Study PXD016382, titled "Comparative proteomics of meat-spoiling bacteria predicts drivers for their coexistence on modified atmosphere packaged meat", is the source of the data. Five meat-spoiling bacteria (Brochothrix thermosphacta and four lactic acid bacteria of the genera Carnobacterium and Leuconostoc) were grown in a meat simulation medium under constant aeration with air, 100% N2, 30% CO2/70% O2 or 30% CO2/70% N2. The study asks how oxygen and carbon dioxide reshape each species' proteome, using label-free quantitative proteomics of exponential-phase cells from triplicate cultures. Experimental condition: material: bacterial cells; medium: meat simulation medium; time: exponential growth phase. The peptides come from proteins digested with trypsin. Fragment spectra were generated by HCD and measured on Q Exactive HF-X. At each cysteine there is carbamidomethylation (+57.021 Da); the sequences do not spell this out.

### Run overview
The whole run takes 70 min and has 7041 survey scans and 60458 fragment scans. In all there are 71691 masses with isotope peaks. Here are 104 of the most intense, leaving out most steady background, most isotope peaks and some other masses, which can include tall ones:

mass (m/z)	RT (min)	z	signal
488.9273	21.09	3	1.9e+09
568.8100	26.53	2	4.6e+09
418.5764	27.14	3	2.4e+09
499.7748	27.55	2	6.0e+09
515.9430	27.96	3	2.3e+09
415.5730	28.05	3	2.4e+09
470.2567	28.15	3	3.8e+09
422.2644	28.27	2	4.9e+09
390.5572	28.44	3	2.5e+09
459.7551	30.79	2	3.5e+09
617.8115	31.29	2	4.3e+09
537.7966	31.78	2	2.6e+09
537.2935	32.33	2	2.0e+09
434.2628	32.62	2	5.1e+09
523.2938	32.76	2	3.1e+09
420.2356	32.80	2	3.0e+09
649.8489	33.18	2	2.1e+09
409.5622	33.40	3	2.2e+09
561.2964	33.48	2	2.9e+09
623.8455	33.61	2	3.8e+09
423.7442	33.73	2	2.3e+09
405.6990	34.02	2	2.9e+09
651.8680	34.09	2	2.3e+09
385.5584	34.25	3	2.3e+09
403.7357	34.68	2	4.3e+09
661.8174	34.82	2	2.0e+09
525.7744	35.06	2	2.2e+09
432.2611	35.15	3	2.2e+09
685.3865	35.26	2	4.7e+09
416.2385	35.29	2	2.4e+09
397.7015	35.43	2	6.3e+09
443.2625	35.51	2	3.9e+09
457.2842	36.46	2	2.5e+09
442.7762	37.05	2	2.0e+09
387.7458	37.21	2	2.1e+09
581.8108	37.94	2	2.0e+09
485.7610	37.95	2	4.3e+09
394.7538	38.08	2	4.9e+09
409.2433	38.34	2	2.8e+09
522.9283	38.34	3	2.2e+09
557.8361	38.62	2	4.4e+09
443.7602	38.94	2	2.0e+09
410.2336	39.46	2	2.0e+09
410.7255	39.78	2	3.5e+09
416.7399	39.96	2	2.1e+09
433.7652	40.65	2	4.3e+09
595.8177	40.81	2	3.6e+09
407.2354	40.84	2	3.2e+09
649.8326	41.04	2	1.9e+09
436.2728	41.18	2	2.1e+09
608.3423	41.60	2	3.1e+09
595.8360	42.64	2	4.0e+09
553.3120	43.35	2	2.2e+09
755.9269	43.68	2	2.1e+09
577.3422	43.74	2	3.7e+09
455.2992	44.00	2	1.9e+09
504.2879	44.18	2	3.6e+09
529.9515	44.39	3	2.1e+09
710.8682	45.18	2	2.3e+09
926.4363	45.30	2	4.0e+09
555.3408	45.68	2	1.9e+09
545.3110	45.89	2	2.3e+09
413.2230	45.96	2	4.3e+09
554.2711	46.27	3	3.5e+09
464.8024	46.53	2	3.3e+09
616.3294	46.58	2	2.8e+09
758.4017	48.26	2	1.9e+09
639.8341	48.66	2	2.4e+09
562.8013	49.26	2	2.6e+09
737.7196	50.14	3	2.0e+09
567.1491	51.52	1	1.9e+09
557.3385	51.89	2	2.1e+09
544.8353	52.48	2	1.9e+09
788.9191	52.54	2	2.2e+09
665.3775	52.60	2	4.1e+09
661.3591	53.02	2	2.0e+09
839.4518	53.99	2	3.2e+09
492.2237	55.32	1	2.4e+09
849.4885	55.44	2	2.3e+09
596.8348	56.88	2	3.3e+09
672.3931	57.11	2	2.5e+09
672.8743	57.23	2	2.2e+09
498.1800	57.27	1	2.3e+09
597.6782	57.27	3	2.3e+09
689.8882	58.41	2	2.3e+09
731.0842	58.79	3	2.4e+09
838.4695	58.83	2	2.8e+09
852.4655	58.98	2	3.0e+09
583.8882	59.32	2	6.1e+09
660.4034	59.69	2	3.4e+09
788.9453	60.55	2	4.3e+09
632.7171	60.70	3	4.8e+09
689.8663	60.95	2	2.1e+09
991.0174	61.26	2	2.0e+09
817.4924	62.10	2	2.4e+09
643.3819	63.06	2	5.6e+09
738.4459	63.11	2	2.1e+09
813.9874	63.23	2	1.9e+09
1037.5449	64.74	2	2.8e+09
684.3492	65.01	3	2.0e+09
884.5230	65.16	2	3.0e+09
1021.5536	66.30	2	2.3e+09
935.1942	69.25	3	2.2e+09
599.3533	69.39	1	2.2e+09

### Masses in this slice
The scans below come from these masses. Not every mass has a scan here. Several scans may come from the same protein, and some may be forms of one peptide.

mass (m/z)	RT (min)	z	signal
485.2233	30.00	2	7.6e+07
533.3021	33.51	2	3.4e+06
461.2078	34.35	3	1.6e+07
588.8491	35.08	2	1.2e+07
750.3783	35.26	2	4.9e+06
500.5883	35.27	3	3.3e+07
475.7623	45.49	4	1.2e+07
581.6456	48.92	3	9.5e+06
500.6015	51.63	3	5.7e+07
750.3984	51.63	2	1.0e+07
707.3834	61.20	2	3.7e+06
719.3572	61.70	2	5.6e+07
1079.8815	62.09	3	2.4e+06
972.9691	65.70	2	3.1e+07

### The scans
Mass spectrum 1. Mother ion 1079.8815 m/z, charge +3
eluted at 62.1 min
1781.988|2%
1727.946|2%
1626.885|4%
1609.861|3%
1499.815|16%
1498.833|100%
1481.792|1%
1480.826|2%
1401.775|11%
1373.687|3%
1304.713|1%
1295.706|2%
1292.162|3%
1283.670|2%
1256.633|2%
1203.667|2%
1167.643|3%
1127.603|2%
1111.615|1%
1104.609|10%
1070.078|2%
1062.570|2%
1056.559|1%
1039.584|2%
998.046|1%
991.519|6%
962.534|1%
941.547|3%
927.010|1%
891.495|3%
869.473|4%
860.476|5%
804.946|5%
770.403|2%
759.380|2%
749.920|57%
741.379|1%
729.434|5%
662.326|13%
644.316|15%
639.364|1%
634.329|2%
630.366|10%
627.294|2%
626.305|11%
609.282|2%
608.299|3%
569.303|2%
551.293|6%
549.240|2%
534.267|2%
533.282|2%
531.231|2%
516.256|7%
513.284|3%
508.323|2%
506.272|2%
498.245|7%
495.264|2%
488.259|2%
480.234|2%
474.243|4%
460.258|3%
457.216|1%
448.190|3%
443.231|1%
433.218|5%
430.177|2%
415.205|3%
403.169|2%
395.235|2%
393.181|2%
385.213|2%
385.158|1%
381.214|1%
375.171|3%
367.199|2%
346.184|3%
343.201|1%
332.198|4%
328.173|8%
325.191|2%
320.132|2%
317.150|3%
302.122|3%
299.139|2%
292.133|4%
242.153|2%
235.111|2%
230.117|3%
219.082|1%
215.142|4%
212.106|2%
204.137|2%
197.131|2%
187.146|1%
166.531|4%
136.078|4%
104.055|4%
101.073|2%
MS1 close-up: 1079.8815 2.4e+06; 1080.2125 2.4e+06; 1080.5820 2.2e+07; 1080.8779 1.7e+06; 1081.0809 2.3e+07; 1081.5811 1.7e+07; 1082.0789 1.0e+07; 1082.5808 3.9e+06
Fragment assignments: {"y16": 1781.988, "y16(2+)": 891.495, "y17(2+)": 927.010, "y18(2+)": 962.534, "y19(2+)": 998.046, "y21(2+)": 1070.078, "y22(2+)": 1127.603, "y24(2+)": 1256.633, "y25(2+)": 1292.162, "y26(2+)": 1373.687, "b2": 292.133, "b3": 393.181, "b3-H2O": 375.171, "b4-H2O": 474.243, "Imm-Q": 101.073, "Imm-Y": 136.078}
Candidate: YQTVYAEEN[Deamidated]GSAAAPTAGLHFTNELLEAIR
Assignment confidence: strong
Protein: S-adenosylmethionine:tRNA ribosyltransferase-isomerase (queA, A0A1D2KIQ1)

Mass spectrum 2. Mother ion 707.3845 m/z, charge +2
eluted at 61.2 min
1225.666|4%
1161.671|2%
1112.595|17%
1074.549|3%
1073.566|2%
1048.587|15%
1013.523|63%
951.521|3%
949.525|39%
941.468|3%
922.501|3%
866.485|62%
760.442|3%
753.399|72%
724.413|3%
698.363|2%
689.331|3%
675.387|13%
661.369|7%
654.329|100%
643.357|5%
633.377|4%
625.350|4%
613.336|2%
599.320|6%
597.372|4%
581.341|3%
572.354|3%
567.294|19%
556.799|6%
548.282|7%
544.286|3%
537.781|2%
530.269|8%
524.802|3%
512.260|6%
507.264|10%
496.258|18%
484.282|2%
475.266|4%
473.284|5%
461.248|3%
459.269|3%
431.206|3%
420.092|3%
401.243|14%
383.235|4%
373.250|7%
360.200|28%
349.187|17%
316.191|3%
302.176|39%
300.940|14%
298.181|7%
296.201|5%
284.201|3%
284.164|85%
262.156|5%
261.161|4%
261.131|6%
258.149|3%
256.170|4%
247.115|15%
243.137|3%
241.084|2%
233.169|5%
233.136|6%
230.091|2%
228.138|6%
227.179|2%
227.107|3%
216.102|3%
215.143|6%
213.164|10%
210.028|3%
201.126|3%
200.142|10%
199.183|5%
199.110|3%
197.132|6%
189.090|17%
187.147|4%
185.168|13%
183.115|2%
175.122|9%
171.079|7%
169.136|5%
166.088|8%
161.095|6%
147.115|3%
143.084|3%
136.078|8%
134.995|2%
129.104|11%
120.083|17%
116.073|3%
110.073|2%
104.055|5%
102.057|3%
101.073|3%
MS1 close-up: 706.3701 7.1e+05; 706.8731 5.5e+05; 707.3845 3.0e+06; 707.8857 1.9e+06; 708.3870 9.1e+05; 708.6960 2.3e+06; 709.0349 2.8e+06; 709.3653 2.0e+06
Fragment assignments: {"y1": 175.122, "y2": 262.156, "y3": 349.187, "y4": 496.258, "y5": 567.294, "y6": 654.329, "y7": 753.399, "y8": 866.485, "y9": 1013.523, "y9(2+)": 507.264, "y10": 1112.595, "y10(2+)": 556.799, "y11": 1225.666, "y11(2+)": 613.336, "b2": 189.090, "b3": 302.176, "b4": 401.243, "b5": 548.282, "b6": 661.369, "b7": 760.442, "y9-CH4SO": 949.525, "y9-CH4SO(2+)": 475.266, "y10-CH4SO": 1048.587, "y10-CH4SO(2+)": 524.802, "y11-CH4SO": 1161.671, "y11-CH4SO(2+)": 581.341, "b2-H2O": 171.079, "b3-H2O": 284.164, "b4-H2O": 383.235, "b5-CH4SO": 484.282, "b5-H2O": 530.269, "b6-CH4SO": 597.372, "b6-H2O": 643.357, "a2": 161.095, "a4": 373.250, "p-CH4SO(2+)": 675.387, "int. LV-CO": 185.168, "int. TL-CO": 187.147, "int. TL-H2O": 197.132, "int. LV": 213.164, "int. TL": 215.143, "int. M[Oxidation]L-CO": 233.136, "int. VM[Oxidation]": 247.115, "int. VSA": 258.149, "int. M[Oxidation]L": 261.131, "int. LVM[Oxidation]": 360.200, "int. VM[Oxidation]LV": 459.269, "int. TLVM[Oxidation]": 461.248, "int. LVM[Oxidation]L": 473.284, "Imm-M": 104.055, "Imm-F": 120.083}
Candidate: STLVM[Oxidation]LVSAFSSR
Assignment confidence: very strong
Protein: S-adenosylmethionine:tRNA ribosyltransferase-isomerase (queA, A0A1D2KIQ1)

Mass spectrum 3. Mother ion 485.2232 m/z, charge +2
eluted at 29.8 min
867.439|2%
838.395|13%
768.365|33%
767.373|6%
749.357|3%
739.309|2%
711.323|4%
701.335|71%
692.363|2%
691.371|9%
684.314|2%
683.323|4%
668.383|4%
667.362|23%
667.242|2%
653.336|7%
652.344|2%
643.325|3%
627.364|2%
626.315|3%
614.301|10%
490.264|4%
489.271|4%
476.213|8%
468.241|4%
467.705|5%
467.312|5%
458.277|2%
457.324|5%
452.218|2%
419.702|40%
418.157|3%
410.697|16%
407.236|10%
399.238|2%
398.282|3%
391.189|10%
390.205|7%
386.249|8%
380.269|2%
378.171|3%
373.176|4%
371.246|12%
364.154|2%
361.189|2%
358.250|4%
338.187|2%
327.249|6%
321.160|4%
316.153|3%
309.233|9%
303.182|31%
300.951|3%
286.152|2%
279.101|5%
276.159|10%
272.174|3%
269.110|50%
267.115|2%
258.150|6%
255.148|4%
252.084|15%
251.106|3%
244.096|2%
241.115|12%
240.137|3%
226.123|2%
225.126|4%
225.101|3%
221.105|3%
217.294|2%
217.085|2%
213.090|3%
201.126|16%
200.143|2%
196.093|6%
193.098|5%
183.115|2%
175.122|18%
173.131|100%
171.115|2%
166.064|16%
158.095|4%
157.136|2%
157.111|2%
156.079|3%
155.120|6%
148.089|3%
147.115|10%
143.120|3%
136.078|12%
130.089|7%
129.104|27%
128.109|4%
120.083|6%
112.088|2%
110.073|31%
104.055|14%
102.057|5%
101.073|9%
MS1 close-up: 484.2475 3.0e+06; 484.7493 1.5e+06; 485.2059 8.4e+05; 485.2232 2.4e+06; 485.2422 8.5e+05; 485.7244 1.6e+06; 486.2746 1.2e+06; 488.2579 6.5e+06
Fragment assignments: {"y1": 175.122, "y2": 338.187, "y4": 614.301, "y5": 701.335, "y6": 838.395, "y6(2+)": 419.702, "b2": 269.110, "y1-H2O": 157.111, "y1-NH3": 158.095, "y2-NH3": 321.160, "y5-H2O": 683.323, "y5-NH3": 684.314, "y6-H2O(2+)": 410.697, "a2": 241.115, "p-H2O(2+)": 476.213, "int. SEF": 364.154, "Imm-E": 102.057, "Imm-M": 104.055, "Imm-H": 110.073, "Imm-R-NH3": 112.088, "Imm-F": 120.083, "Imm-Y": 136.078}
Candidate: MHSEFYR
Assignment confidence: very strong
Protein: S-adenosylmethionine:tRNA ribosyltransferase-isomerase (queA, A0A1D2KIQ1)
Likely also present: TVDYVNEK/2 at m/z 484.25, with y1 147.115, b2 201.126, y2 276.159, b3 316.153, y3 390.205, y4 489.271, y6 767.373

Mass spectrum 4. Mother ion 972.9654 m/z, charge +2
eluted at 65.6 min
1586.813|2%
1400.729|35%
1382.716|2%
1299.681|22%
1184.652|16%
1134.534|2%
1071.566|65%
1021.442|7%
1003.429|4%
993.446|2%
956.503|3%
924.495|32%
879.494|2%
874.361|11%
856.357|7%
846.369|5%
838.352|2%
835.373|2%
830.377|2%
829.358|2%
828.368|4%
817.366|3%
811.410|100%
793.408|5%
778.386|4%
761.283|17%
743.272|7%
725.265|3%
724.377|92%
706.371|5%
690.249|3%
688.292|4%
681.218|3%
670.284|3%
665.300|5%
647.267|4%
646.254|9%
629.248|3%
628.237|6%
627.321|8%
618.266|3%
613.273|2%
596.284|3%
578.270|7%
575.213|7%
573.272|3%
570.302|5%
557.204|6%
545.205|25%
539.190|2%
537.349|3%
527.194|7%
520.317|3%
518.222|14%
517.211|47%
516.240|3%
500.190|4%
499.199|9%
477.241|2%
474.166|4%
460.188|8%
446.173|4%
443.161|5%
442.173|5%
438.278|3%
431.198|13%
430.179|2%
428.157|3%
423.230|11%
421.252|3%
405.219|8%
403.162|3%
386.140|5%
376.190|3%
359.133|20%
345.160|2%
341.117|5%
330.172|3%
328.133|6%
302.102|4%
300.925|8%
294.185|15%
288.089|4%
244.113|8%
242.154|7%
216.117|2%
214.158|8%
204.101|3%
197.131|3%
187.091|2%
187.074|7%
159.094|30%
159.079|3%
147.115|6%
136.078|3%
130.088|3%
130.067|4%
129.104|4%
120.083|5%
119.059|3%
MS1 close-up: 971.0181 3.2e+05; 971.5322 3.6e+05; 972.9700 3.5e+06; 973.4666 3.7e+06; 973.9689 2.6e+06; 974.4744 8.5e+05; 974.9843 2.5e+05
Fragment assignments: {"y1": 147.115, "y2": 294.185, "y3": 423.230, "y4": 570.302, "y5": 627.321, "y6": 724.377, "y7": 811.410, "y8": 924.495, "y9": 1071.566, "y10": 1184.652, "y11": 1299.681, "y12": 1400.729, "y13": 1586.813, "b2": 187.074, "b3": 302.102, "b5": 545.205, "b6": 646.254, "b7": 761.283, "b9": 1021.442, "b10": 1134.534, "y1-H2O": 129.104, "y1-NH3": 130.088, "y3-H2O": 405.219, "y6-H2O": 706.371, "y12-H2O": 1382.716, "b4-H2O": 341.117, "b5-H2O": 527.194, "b7-H2O": 743.272, "b8-H2O": 856.357, "b9-H2O": 1003.429, "a2": 159.079, "a5": 517.211, "a9": 993.446, "int. GW-CO": 216.117, "int. GW": 244.113, "int. DDG": 288.089, "int. TDI": 330.172, "int. GWT": 345.160, "int. DIF": 376.190, "int. PGFE": 431.198, "int. DGWT": 460.188, "int. DDGW": 474.166, "int. TDIF": 477.241, "int. PGFEF": 578.270, "Imm-F": 120.083, "Imm-W": 159.094}
Candidate: ADDGWTDIFISPGFEFK
Assignment confidence: very strong
Protein: S-adenosylmethionine:tRNA ribosyltransferase-isomerase (queA, A0A1D2KIQ1)

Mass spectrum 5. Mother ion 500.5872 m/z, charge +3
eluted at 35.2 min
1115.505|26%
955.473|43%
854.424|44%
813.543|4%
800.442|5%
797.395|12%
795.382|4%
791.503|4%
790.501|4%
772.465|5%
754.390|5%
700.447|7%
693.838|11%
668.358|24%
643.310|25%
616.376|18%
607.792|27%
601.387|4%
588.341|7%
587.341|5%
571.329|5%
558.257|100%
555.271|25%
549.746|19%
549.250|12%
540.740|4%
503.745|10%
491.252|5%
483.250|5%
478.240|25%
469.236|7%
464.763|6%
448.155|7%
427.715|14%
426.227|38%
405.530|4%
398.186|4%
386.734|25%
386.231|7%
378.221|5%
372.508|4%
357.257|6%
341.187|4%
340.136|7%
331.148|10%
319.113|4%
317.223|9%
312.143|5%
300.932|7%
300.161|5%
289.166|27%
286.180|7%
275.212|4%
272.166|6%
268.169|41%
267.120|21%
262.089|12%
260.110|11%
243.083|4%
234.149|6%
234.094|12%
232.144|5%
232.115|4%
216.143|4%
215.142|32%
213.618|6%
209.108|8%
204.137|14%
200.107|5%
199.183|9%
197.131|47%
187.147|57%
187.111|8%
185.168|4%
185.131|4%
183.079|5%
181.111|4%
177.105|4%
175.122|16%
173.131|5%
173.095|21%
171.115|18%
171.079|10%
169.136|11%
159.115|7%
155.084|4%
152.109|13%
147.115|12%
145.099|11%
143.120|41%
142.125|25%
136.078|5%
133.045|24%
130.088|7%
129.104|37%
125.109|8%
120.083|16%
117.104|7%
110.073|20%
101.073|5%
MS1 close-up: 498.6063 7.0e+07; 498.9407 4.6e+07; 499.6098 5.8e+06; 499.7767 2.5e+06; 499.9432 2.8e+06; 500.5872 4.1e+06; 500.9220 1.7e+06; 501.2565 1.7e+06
Fragment assignments: {"y1": 175.122, "y2": 232.144, "y3": 289.166, "y4": 426.227, "y4(2+)": 213.618, "y5": 555.271, "y6": 668.358, "y7": 797.395, "y8": 854.424, "y8(2+)": 427.715, "y9": 955.473, "y9(2+)": 478.240, "y10": 1115.505, "y10(2+)": 558.257, "y11(2+)": 607.792, "y11(3+)": 405.530, "y12(2+)": 643.310, "y13(2+)": 693.838, "b2": 215.142, "b3": 286.180, "y9-H2O(2+)": 469.236, "y10-H2O(2+)": 549.250, "y10-NH3(2+)": 549.746, "b2-H2O": 197.131, "b3-H2O": 268.169, "a2": 187.147, "int. AV-CO": 143.120, "int. TA-CO": 145.099, "int. TA-H2O": 155.084, "int. AV": 171.115, "int. TA": 173.095, "int. VC-CO": 232.115, "int. CT-CO": 234.094, "int. VC": 260.110, "int. CT": 262.089, "int. TAV": 272.166, "int. GEL": 300.161, "int. CTG": 319.113, "int. AVC": 331.148, "int. CTGE": 448.155, "Imm-H": 110.073, "Imm-C(cam)": 133.045, "b2+i": 216.143}
Candidate: LTAVCTGELEHGGR
Assignment confidence: very strong
Protein: S-adenosylmethionine:tRNA ribosyltransferase-isomerase (queA, A0A1D2KIQ1)

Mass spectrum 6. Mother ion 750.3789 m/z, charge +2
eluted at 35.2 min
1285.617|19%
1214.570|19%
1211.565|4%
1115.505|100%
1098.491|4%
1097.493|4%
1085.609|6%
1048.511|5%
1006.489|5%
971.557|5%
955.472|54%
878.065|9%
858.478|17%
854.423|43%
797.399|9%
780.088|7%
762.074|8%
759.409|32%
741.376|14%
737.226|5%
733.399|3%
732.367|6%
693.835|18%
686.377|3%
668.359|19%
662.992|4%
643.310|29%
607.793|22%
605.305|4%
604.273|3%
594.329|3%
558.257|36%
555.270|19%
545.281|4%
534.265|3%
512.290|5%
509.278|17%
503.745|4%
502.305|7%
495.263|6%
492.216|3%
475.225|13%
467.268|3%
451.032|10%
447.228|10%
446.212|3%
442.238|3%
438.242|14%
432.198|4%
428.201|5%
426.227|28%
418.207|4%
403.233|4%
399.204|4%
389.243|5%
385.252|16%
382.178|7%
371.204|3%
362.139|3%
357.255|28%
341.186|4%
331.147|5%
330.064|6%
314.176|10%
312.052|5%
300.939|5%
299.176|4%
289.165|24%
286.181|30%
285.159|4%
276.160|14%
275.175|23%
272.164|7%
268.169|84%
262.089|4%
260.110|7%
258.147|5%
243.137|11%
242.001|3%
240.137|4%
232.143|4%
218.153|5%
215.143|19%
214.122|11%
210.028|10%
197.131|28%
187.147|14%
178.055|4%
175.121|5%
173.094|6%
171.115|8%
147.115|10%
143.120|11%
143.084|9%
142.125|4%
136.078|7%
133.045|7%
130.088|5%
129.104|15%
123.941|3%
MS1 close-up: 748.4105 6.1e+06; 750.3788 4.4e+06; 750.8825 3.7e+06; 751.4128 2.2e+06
Same neutral mass as scan 5, in a different charge state and at about the same time. The peaks in common include that scan's y7, y8, y9, y10, y10(2+), y11(2+), y12(2+) and y13(2+).
Fragment assignments: {"y1": 175.121, "y2": 232.143, "y3": 289.165, "y4": 426.227, "y5": 555.270, "y6": 668.359, "y7": 797.399, "y7(2+)": 399.204, "y8": 854.423, "y9": 955.472, "y10": 1115.505, "y10(2+)": 558.257, "y11": 1214.570, "y11(2+)": 607.793, "y12": 1285.617, "y12(2+)": 643.310, "y13(2+)": 693.835, "b2": 215.143, "b3": 286.181, "b4": 385.252, "b5": 545.281, "y10-H2O": 1097.493, "y10-NH3": 1098.491, "b2-H2O": 197.131, "b3-H2O": 268.169, "a2": 187.147, "a4": 357.255, "p-H2O(2+)": 741.376, "int. AV-CO": 143.120, "int. AV": 171.115, "int. TA": 173.094, "int. EL": 243.137, "int. VC": 260.110, "int. CT": 262.089, "int. TAV": 272.164, "int. AVC": 331.147, "int. TAVC": 432.198, "Imm-C(cam)": 133.045}
Candidate: LTAVCTGELEHGGR
Assignment confidence: very strong
Protein: S-adenosylmethionine:tRNA ribosyltransferase-isomerase (queA, A0A1D2KIQ1)

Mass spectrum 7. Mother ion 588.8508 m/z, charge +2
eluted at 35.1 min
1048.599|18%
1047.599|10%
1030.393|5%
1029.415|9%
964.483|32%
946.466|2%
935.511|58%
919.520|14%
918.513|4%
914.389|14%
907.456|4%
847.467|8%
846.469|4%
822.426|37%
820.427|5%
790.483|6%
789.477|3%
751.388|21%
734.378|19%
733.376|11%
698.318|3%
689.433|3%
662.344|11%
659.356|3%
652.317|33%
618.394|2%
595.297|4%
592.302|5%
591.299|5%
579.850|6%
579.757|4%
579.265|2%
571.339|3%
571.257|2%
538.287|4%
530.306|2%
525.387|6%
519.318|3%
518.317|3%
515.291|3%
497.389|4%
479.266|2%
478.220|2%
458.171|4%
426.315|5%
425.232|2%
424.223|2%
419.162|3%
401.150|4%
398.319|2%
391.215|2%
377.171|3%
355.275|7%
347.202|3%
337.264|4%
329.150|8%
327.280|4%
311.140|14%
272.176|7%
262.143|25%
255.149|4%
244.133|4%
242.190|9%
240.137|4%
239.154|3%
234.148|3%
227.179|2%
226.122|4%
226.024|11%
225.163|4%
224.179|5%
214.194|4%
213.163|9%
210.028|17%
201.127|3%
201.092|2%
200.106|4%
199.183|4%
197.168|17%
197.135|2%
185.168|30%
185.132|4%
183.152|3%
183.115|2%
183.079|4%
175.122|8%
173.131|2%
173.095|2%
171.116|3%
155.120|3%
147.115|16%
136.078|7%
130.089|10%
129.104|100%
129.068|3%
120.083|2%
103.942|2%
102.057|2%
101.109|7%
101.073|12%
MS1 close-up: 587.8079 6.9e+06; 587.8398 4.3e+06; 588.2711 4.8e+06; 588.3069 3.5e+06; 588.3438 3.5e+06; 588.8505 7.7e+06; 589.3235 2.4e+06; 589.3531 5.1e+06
Fragment assignments: {"y1": 175.122, "y5": 595.297, "y6": 652.317, "y7": 751.388, "y8": 822.426, "y9": 935.511, "y10": 1048.599, "b2": 242.190, "b3": 355.275, "b4": 426.315, "b5": 525.387, "y7-H2O": 733.376, "b2-H2O": 224.179, "b2-NH3": 225.163, "b3-H2O": 337.264, "a1": 101.109, "a2": 214.194, "a3": 327.280, "a4": 398.319, "a5": 497.389, "p-H2O(2+)": 579.850}
Candidate: KIIAVGTTSMR
Assignment confidence: very strong
Protein: S-adenosylmethionine:tRNA ribosyltransferase-isomerase (queA, A0A1D2KIQ1)
Likely also present: VIGSGTSLDTAR/2 at m/z 588.82, with b2 213.163, b6 515.291, y8 820.427, y9 907.456, y10 964.483

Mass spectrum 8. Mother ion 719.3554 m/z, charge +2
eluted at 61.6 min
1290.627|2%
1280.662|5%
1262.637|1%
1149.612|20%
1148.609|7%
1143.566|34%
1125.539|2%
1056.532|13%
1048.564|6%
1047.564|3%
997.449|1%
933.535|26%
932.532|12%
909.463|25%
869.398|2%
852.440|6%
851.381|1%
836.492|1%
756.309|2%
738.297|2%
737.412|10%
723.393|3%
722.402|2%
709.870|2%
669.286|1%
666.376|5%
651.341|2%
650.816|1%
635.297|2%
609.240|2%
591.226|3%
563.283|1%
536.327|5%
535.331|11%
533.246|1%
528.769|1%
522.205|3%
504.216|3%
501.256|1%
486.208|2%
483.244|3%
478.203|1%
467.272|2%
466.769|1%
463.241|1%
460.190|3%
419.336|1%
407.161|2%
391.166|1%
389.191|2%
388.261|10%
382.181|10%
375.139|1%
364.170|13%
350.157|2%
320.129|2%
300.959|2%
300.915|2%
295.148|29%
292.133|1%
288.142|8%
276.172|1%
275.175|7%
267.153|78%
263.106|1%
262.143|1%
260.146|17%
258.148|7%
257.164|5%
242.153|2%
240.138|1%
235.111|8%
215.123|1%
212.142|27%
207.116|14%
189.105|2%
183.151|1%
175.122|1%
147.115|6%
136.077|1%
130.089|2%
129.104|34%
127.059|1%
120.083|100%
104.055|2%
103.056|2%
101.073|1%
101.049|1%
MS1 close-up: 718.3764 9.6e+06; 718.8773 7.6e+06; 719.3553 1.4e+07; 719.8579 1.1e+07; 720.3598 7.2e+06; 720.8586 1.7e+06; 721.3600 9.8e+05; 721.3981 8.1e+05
Fragment assignments: {"y1": 147.115, "y2": 275.175, "y3": 388.261, "y4": 535.331, "y5": 666.376, "y6": 737.412, "y7": 852.440, "y8": 909.463, "y9": 1056.532, "y9(2+)": 528.769, "y10": 1143.566, "y11": 1290.627, "b2": 295.148, "b3": 382.181, "y1-H2O": 129.104, "y1-NH3": 130.089, "y2-H2O": 257.164, "y2-NH3": 258.148, "y10-H2O(2+)": 563.283, "b3-H2O": 364.170, "a2": 267.153, "int. FS-CO": 207.116, "int. FS": 235.111, "int. LQ": 242.153, "int. SFG": 292.133, "int. FGD": 320.129, "int. AMF": 350.157, "int. GDAM": 375.139, "int. FGDA": 391.166, "int. SFGD": 407.161, "int. AMFL": 463.241, "Imm-Q": 101.073, "Imm-M": 104.055, "Imm-F": 120.083}
Candidate: FFSFGDAMFLQK
Assignment confidence: very strong
Protein: S-adenosylmethionine:tRNA ribosyltransferase-isomerase (queA, A0A1D2KIQ1)

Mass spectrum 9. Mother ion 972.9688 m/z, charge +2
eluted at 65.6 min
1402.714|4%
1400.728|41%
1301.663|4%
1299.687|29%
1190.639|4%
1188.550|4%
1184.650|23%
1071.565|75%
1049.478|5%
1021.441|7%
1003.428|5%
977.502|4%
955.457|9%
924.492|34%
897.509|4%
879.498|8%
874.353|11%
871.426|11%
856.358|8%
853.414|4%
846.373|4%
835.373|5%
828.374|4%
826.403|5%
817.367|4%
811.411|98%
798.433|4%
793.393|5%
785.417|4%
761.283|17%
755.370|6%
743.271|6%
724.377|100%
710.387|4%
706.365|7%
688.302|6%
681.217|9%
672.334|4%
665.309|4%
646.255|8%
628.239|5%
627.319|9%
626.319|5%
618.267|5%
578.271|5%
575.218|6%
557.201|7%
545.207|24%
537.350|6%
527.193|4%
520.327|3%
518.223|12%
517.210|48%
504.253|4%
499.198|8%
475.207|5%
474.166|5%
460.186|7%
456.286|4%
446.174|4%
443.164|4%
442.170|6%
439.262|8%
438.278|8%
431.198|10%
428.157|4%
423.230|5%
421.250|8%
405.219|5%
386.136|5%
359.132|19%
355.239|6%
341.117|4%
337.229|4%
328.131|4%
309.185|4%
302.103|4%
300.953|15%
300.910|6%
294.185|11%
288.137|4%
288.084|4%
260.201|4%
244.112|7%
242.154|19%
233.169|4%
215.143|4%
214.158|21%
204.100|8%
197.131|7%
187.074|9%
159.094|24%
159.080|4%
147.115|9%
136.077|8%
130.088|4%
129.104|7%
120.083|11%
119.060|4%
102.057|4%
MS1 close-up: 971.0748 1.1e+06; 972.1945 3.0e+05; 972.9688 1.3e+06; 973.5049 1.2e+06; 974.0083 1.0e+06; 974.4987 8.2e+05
The same precursor as scan 4 and at about the same time. Recurring here: that scan's y5, y6, y7, y8, y9, y10, y11 and y12.
Fragment assignments: {"y1": 147.115, "y2": 294.185, "y3": 423.230, "y5": 627.319, "y6": 724.377, "y7": 811.411, "y8": 924.492, "y9": 1071.565, "y10": 1184.650, "y11": 1299.687, "y12": 1400.728, "b2": 187.074, "b3": 302.103, "b5": 545.207, "b6": 646.255, "b7": 761.283, "b9": 1021.441, "y1-H2O": 129.104, "y1-NH3": 130.088, "y3-H2O": 405.219, "y6-H2O": 706.365, "y7-H2O": 793.393, "y15-NH3(2+)": 871.426, "b4-H2O": 341.117, "b5-H2O": 527.193, "b6-H2O": 628.239, "b7-H2O": 743.271, "b8-H2O": 856.358, "b9-H2O": 1003.428, "a2": 159.080, "a5": 517.210, "int. GW": 244.112, "int. DDG": 288.084, "int. WT": 288.137, "int. PGFE": 431.198, "int. DGWT": 460.186, "int. DDGW": 474.166, "int. PGFEF": 578.271, "Imm-E": 102.057, "Imm-F": 120.083, "Imm-W": 159.094}
Candidate: ADDGWTDIFISPGFEFK
Assignment confidence: very strong
Protein: S-adenosylmethionine:tRNA ribosyltransferase-isomerase (queA, A0A1D2KIQ1)

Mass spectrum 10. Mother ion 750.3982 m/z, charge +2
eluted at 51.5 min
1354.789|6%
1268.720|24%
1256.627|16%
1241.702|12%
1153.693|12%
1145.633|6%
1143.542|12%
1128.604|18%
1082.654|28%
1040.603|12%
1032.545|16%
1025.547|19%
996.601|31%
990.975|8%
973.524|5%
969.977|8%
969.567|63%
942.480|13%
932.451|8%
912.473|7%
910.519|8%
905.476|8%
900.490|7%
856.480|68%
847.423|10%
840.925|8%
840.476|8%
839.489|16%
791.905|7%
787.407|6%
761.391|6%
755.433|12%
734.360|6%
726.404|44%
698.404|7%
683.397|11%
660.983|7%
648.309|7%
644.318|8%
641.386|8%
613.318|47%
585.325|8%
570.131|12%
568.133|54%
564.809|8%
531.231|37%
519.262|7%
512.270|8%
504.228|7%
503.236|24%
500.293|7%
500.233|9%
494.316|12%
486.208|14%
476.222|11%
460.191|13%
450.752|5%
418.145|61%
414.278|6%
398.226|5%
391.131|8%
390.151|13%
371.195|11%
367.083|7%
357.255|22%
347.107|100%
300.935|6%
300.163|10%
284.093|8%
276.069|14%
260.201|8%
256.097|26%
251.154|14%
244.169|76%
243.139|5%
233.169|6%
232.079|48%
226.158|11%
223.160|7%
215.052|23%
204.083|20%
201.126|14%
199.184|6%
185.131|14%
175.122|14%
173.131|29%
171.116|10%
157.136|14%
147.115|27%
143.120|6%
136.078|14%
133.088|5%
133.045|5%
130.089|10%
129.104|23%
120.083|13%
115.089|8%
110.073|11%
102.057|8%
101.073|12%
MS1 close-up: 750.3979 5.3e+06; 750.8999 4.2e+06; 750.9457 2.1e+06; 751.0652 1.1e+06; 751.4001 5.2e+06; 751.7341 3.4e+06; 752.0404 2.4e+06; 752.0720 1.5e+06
Fragment assignments: {"y1": 147.115, "y2": 244.169, "y3": 357.255, "y4": 494.316, "y5": 641.386, "y6": 755.433, "y7": 856.480, "y8": 969.567, "y9": 1082.654, "y10": 1153.693, "y11": 1268.720, "b2": 232.079, "b3": 347.107, "b4": 418.145, "b5": 531.231, "b6": 644.318, "b10": 1143.542, "b11": 1256.627, "y1-H2O": 129.104, "y1-NH3": 130.089, "y2-H2O": 226.158, "a2": 204.083, "a4": 390.151, "a5": 503.236, "int. HL-CO": 223.160, "int. HL": 251.154, "int. CD": 276.069, "int. FHL": 398.226, "int. CDAL": 460.191, "int. TNFH": 500.233, "int. NFHL": 512.270, "Imm-H": 110.073, "Imm-F": 120.083, "Imm-C(cam)": 133.045}
Candidate: ACDALITNFHLPK
Assignment confidence: very strong
Protein: S-adenosylmethionine:tRNA ribosyltransferase-isomerase (queA, A0A1D2KIQ1)
Likely also present: LAQEVQGNEHISALIESEQR/3 at m/z 751.06, with y1 175.122, b2 185.131, y4 519.262, y5 648.309, y6 761.391, y9 1032.545, y10 1145.633

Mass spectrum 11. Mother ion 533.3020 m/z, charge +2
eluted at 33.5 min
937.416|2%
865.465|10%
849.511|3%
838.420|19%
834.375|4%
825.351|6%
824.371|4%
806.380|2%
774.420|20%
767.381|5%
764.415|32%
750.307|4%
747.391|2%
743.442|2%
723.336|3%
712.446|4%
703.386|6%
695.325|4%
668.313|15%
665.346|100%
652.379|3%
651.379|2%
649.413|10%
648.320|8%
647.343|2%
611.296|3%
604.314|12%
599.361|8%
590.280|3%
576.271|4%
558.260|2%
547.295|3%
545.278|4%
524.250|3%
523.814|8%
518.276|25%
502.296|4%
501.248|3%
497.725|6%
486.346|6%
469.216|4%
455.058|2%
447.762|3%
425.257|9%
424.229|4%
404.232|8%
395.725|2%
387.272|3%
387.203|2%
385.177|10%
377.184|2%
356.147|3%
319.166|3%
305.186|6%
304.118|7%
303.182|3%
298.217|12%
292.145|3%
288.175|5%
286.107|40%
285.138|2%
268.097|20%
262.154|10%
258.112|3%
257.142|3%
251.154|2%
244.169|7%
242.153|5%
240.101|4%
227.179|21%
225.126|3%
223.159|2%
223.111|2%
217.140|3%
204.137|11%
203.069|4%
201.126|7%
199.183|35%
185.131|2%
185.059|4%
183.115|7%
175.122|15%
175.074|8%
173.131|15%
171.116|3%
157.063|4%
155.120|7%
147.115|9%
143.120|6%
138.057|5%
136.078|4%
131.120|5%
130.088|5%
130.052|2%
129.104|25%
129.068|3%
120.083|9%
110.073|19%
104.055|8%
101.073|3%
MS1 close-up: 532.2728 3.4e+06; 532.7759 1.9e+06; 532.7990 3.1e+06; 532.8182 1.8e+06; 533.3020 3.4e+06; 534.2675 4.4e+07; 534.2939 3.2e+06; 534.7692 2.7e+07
Fragment assignments: {"y1": 175.122, "y5": 611.296, "y6": 668.313, "y7": 767.381, "y8": 838.420, "b2": 227.179, "b3": 298.217, "b8": 743.442, "y5-CH4SO": 547.295, "y6-CH4SO": 604.314, "y7-CH4SO": 703.386, "y8-CH4SO": 774.420, "a2": 199.183, "Imm-M": 104.055}
Candidate: IIAVGTTSM[Oxidation]R picked at isotope +1
Assignment confidence: moderate
Protein: S-adenosylmethionine:tRNA ribosyltransferase-isomerase (queA, A0A1D2KIQ1), if the peptide is right

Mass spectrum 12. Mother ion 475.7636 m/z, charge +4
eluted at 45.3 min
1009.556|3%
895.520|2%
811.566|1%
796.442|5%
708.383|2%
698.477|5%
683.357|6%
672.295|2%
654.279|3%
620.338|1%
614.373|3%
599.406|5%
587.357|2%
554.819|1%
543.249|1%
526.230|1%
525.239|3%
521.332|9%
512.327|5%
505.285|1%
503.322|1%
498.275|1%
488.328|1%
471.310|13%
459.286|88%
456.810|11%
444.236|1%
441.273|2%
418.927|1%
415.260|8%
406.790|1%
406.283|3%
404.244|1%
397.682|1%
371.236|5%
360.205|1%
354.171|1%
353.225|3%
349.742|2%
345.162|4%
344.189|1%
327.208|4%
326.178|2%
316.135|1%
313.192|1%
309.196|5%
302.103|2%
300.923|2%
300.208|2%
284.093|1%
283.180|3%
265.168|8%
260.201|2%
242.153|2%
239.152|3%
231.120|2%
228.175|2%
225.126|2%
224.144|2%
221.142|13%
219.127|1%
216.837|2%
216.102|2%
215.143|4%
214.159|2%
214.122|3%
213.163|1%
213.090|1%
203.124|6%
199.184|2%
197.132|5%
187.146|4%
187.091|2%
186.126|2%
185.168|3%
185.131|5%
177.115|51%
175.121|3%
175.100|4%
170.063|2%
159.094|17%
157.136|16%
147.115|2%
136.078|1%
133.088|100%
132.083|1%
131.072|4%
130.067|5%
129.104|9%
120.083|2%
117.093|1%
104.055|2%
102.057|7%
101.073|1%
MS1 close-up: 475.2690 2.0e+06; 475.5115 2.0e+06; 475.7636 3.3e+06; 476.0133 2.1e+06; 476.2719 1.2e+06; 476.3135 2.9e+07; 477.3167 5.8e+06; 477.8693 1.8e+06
Fragment assignments: {"y1": 175.121, "y4": 471.310, "y5": 599.406, "y5(2+)": 300.208, "y6": 698.477, "y6(2+)": 349.742, "y7": 811.566, "y7(2+)": 406.283, "y8(2+)": 456.810, "y9(2+)": 521.332, "y10(2+)": 614.373, "b2": 242.153, "b5": 543.249, "b6": 672.295, "y9-H2O(2+)": 512.327, "b2-H2O": 224.144, "b2-NH3": 225.126, "b3-NH3": 354.171, "b5-H2O": 525.239, "b6-H2O": 654.279, "a1": 101.073, "a2": 214.159, "Imm-E": 102.057, "Imm-W": 159.094}
Candidate: QLEGDEWETLVKPAKR picked at isotope +1
Assignment confidence: very strong
Protein: S-adenosylmethionine:tRNA ribosyltransferase-isomerase (queA, A0A1D2KIQ1)

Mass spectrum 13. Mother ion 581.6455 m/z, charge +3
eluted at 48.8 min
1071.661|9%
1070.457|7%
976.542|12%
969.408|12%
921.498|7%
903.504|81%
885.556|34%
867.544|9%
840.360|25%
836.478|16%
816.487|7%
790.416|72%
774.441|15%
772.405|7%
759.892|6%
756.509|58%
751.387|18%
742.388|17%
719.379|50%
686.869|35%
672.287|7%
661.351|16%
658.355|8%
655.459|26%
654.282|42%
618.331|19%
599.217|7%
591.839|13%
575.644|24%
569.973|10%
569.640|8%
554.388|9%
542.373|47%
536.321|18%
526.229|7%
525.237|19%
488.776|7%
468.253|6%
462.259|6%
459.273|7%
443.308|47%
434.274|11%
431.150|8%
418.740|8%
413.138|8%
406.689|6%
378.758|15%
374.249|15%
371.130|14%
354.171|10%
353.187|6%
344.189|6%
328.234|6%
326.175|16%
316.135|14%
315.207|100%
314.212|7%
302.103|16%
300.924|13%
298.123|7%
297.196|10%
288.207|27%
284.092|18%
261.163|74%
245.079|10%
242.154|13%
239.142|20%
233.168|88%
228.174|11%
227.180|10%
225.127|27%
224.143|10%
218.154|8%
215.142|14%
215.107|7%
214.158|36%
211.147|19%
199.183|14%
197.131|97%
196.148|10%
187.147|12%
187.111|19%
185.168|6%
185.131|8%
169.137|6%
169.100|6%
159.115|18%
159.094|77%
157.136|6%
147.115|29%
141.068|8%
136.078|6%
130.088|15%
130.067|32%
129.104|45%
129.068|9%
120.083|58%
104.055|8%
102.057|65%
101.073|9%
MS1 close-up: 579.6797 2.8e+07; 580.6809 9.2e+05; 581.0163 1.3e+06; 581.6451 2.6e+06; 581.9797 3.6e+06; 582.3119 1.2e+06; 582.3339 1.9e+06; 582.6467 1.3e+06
Fragment assignments: {"y1": 147.115, "y2": 218.154, "y3": 315.207, "y4": 443.308, "y5": 542.373, "y6": 655.459, "y6(2+)": 328.234, "y7": 756.509, "y7(2+)": 378.758, "y8": 885.556, "y9(2+)": 536.321, "y11(2+)": 658.355, "y12(2+)": 686.869, "y13(2+)": 751.387, "b2": 242.154, "b6": 672.287, "y1-H2O": 129.104, "y1-NH3": 130.088, "y3-H2O": 297.196, "y8-H2O": 867.544, "y8-H2O(2+)": 434.274, "y10-H2O(2+)": 591.839, "y13-H2O(2+)": 742.388, "b2-H2O": 224.143, "b2-NH3": 225.127, "b3-H2O": 353.187, "b3-NH3": 354.171, "b5-H2O": 525.237, "b6-H2O": 654.282, "b7-H2O": 840.360, "b8-H2O": 969.408, "b9-H2O": 1070.457, "a1": 101.073, "a2": 214.158, "p-H2O(3+)": 575.644, "int. EGD-H2O": 284.092, "int. EGD": 302.103, "int. TLV": 314.212, "int. ETL-H2O": 326.175, "int. ETL": 344.189, "int. EGDE": 431.150, "Imm-E": 102.057, "Imm-W": 159.094}
Candidate: QLEGDEWETLVKPAK
Assignment confidence: very strong
Protein: S-adenosylmethionine:tRNA ribosyltransferase-isomerase (queA, A0A1D2KIQ1)

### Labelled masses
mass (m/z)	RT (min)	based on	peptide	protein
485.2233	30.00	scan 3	MHSEFYR	queA
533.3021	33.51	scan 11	IIAVGTTSM[Oxidation]R picked at isotope +1 (uncertain)	queA, if the peptide is right
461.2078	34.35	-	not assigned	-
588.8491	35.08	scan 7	KIIAVGTTSMR	queA
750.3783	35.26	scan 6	LTAVCTGELEHGGR	queA
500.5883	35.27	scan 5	LTAVCTGELEHGGR	queA
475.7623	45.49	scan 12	QLEGDEWETLVKPAKR picked at isotope +1	queA
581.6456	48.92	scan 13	QLEGDEWETLVKPAK	queA
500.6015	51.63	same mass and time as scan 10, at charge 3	ACDALITNFHLPK	queA
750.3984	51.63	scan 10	ACDALITNFHLPK	queA
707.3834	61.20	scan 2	STLVM[Oxidation]LVSAFSSR	queA
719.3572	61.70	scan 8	FFSFGDAMFLQK	queA
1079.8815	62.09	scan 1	YQTVYAEEN[Deamidated]GSAAAPTAGLHFTNELLEAIR	queA
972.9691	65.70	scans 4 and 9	ADDGWTDIFISPGFEFK	queA

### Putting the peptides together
- Scans 1, 2, 3, 4, 5, 6, 7, 8, 9, 10, 12 and 13: 10 peptides of S-adenosylmethionine:tRNA ribosyltransferase-isomerase (queA, A0A1D2KIQ1). These scans cover residues 86-101, 115-128, 164-193, 224-230, 248-258, 273-315 and 332-343 of its 343 residues. Scan 11 may belong here too.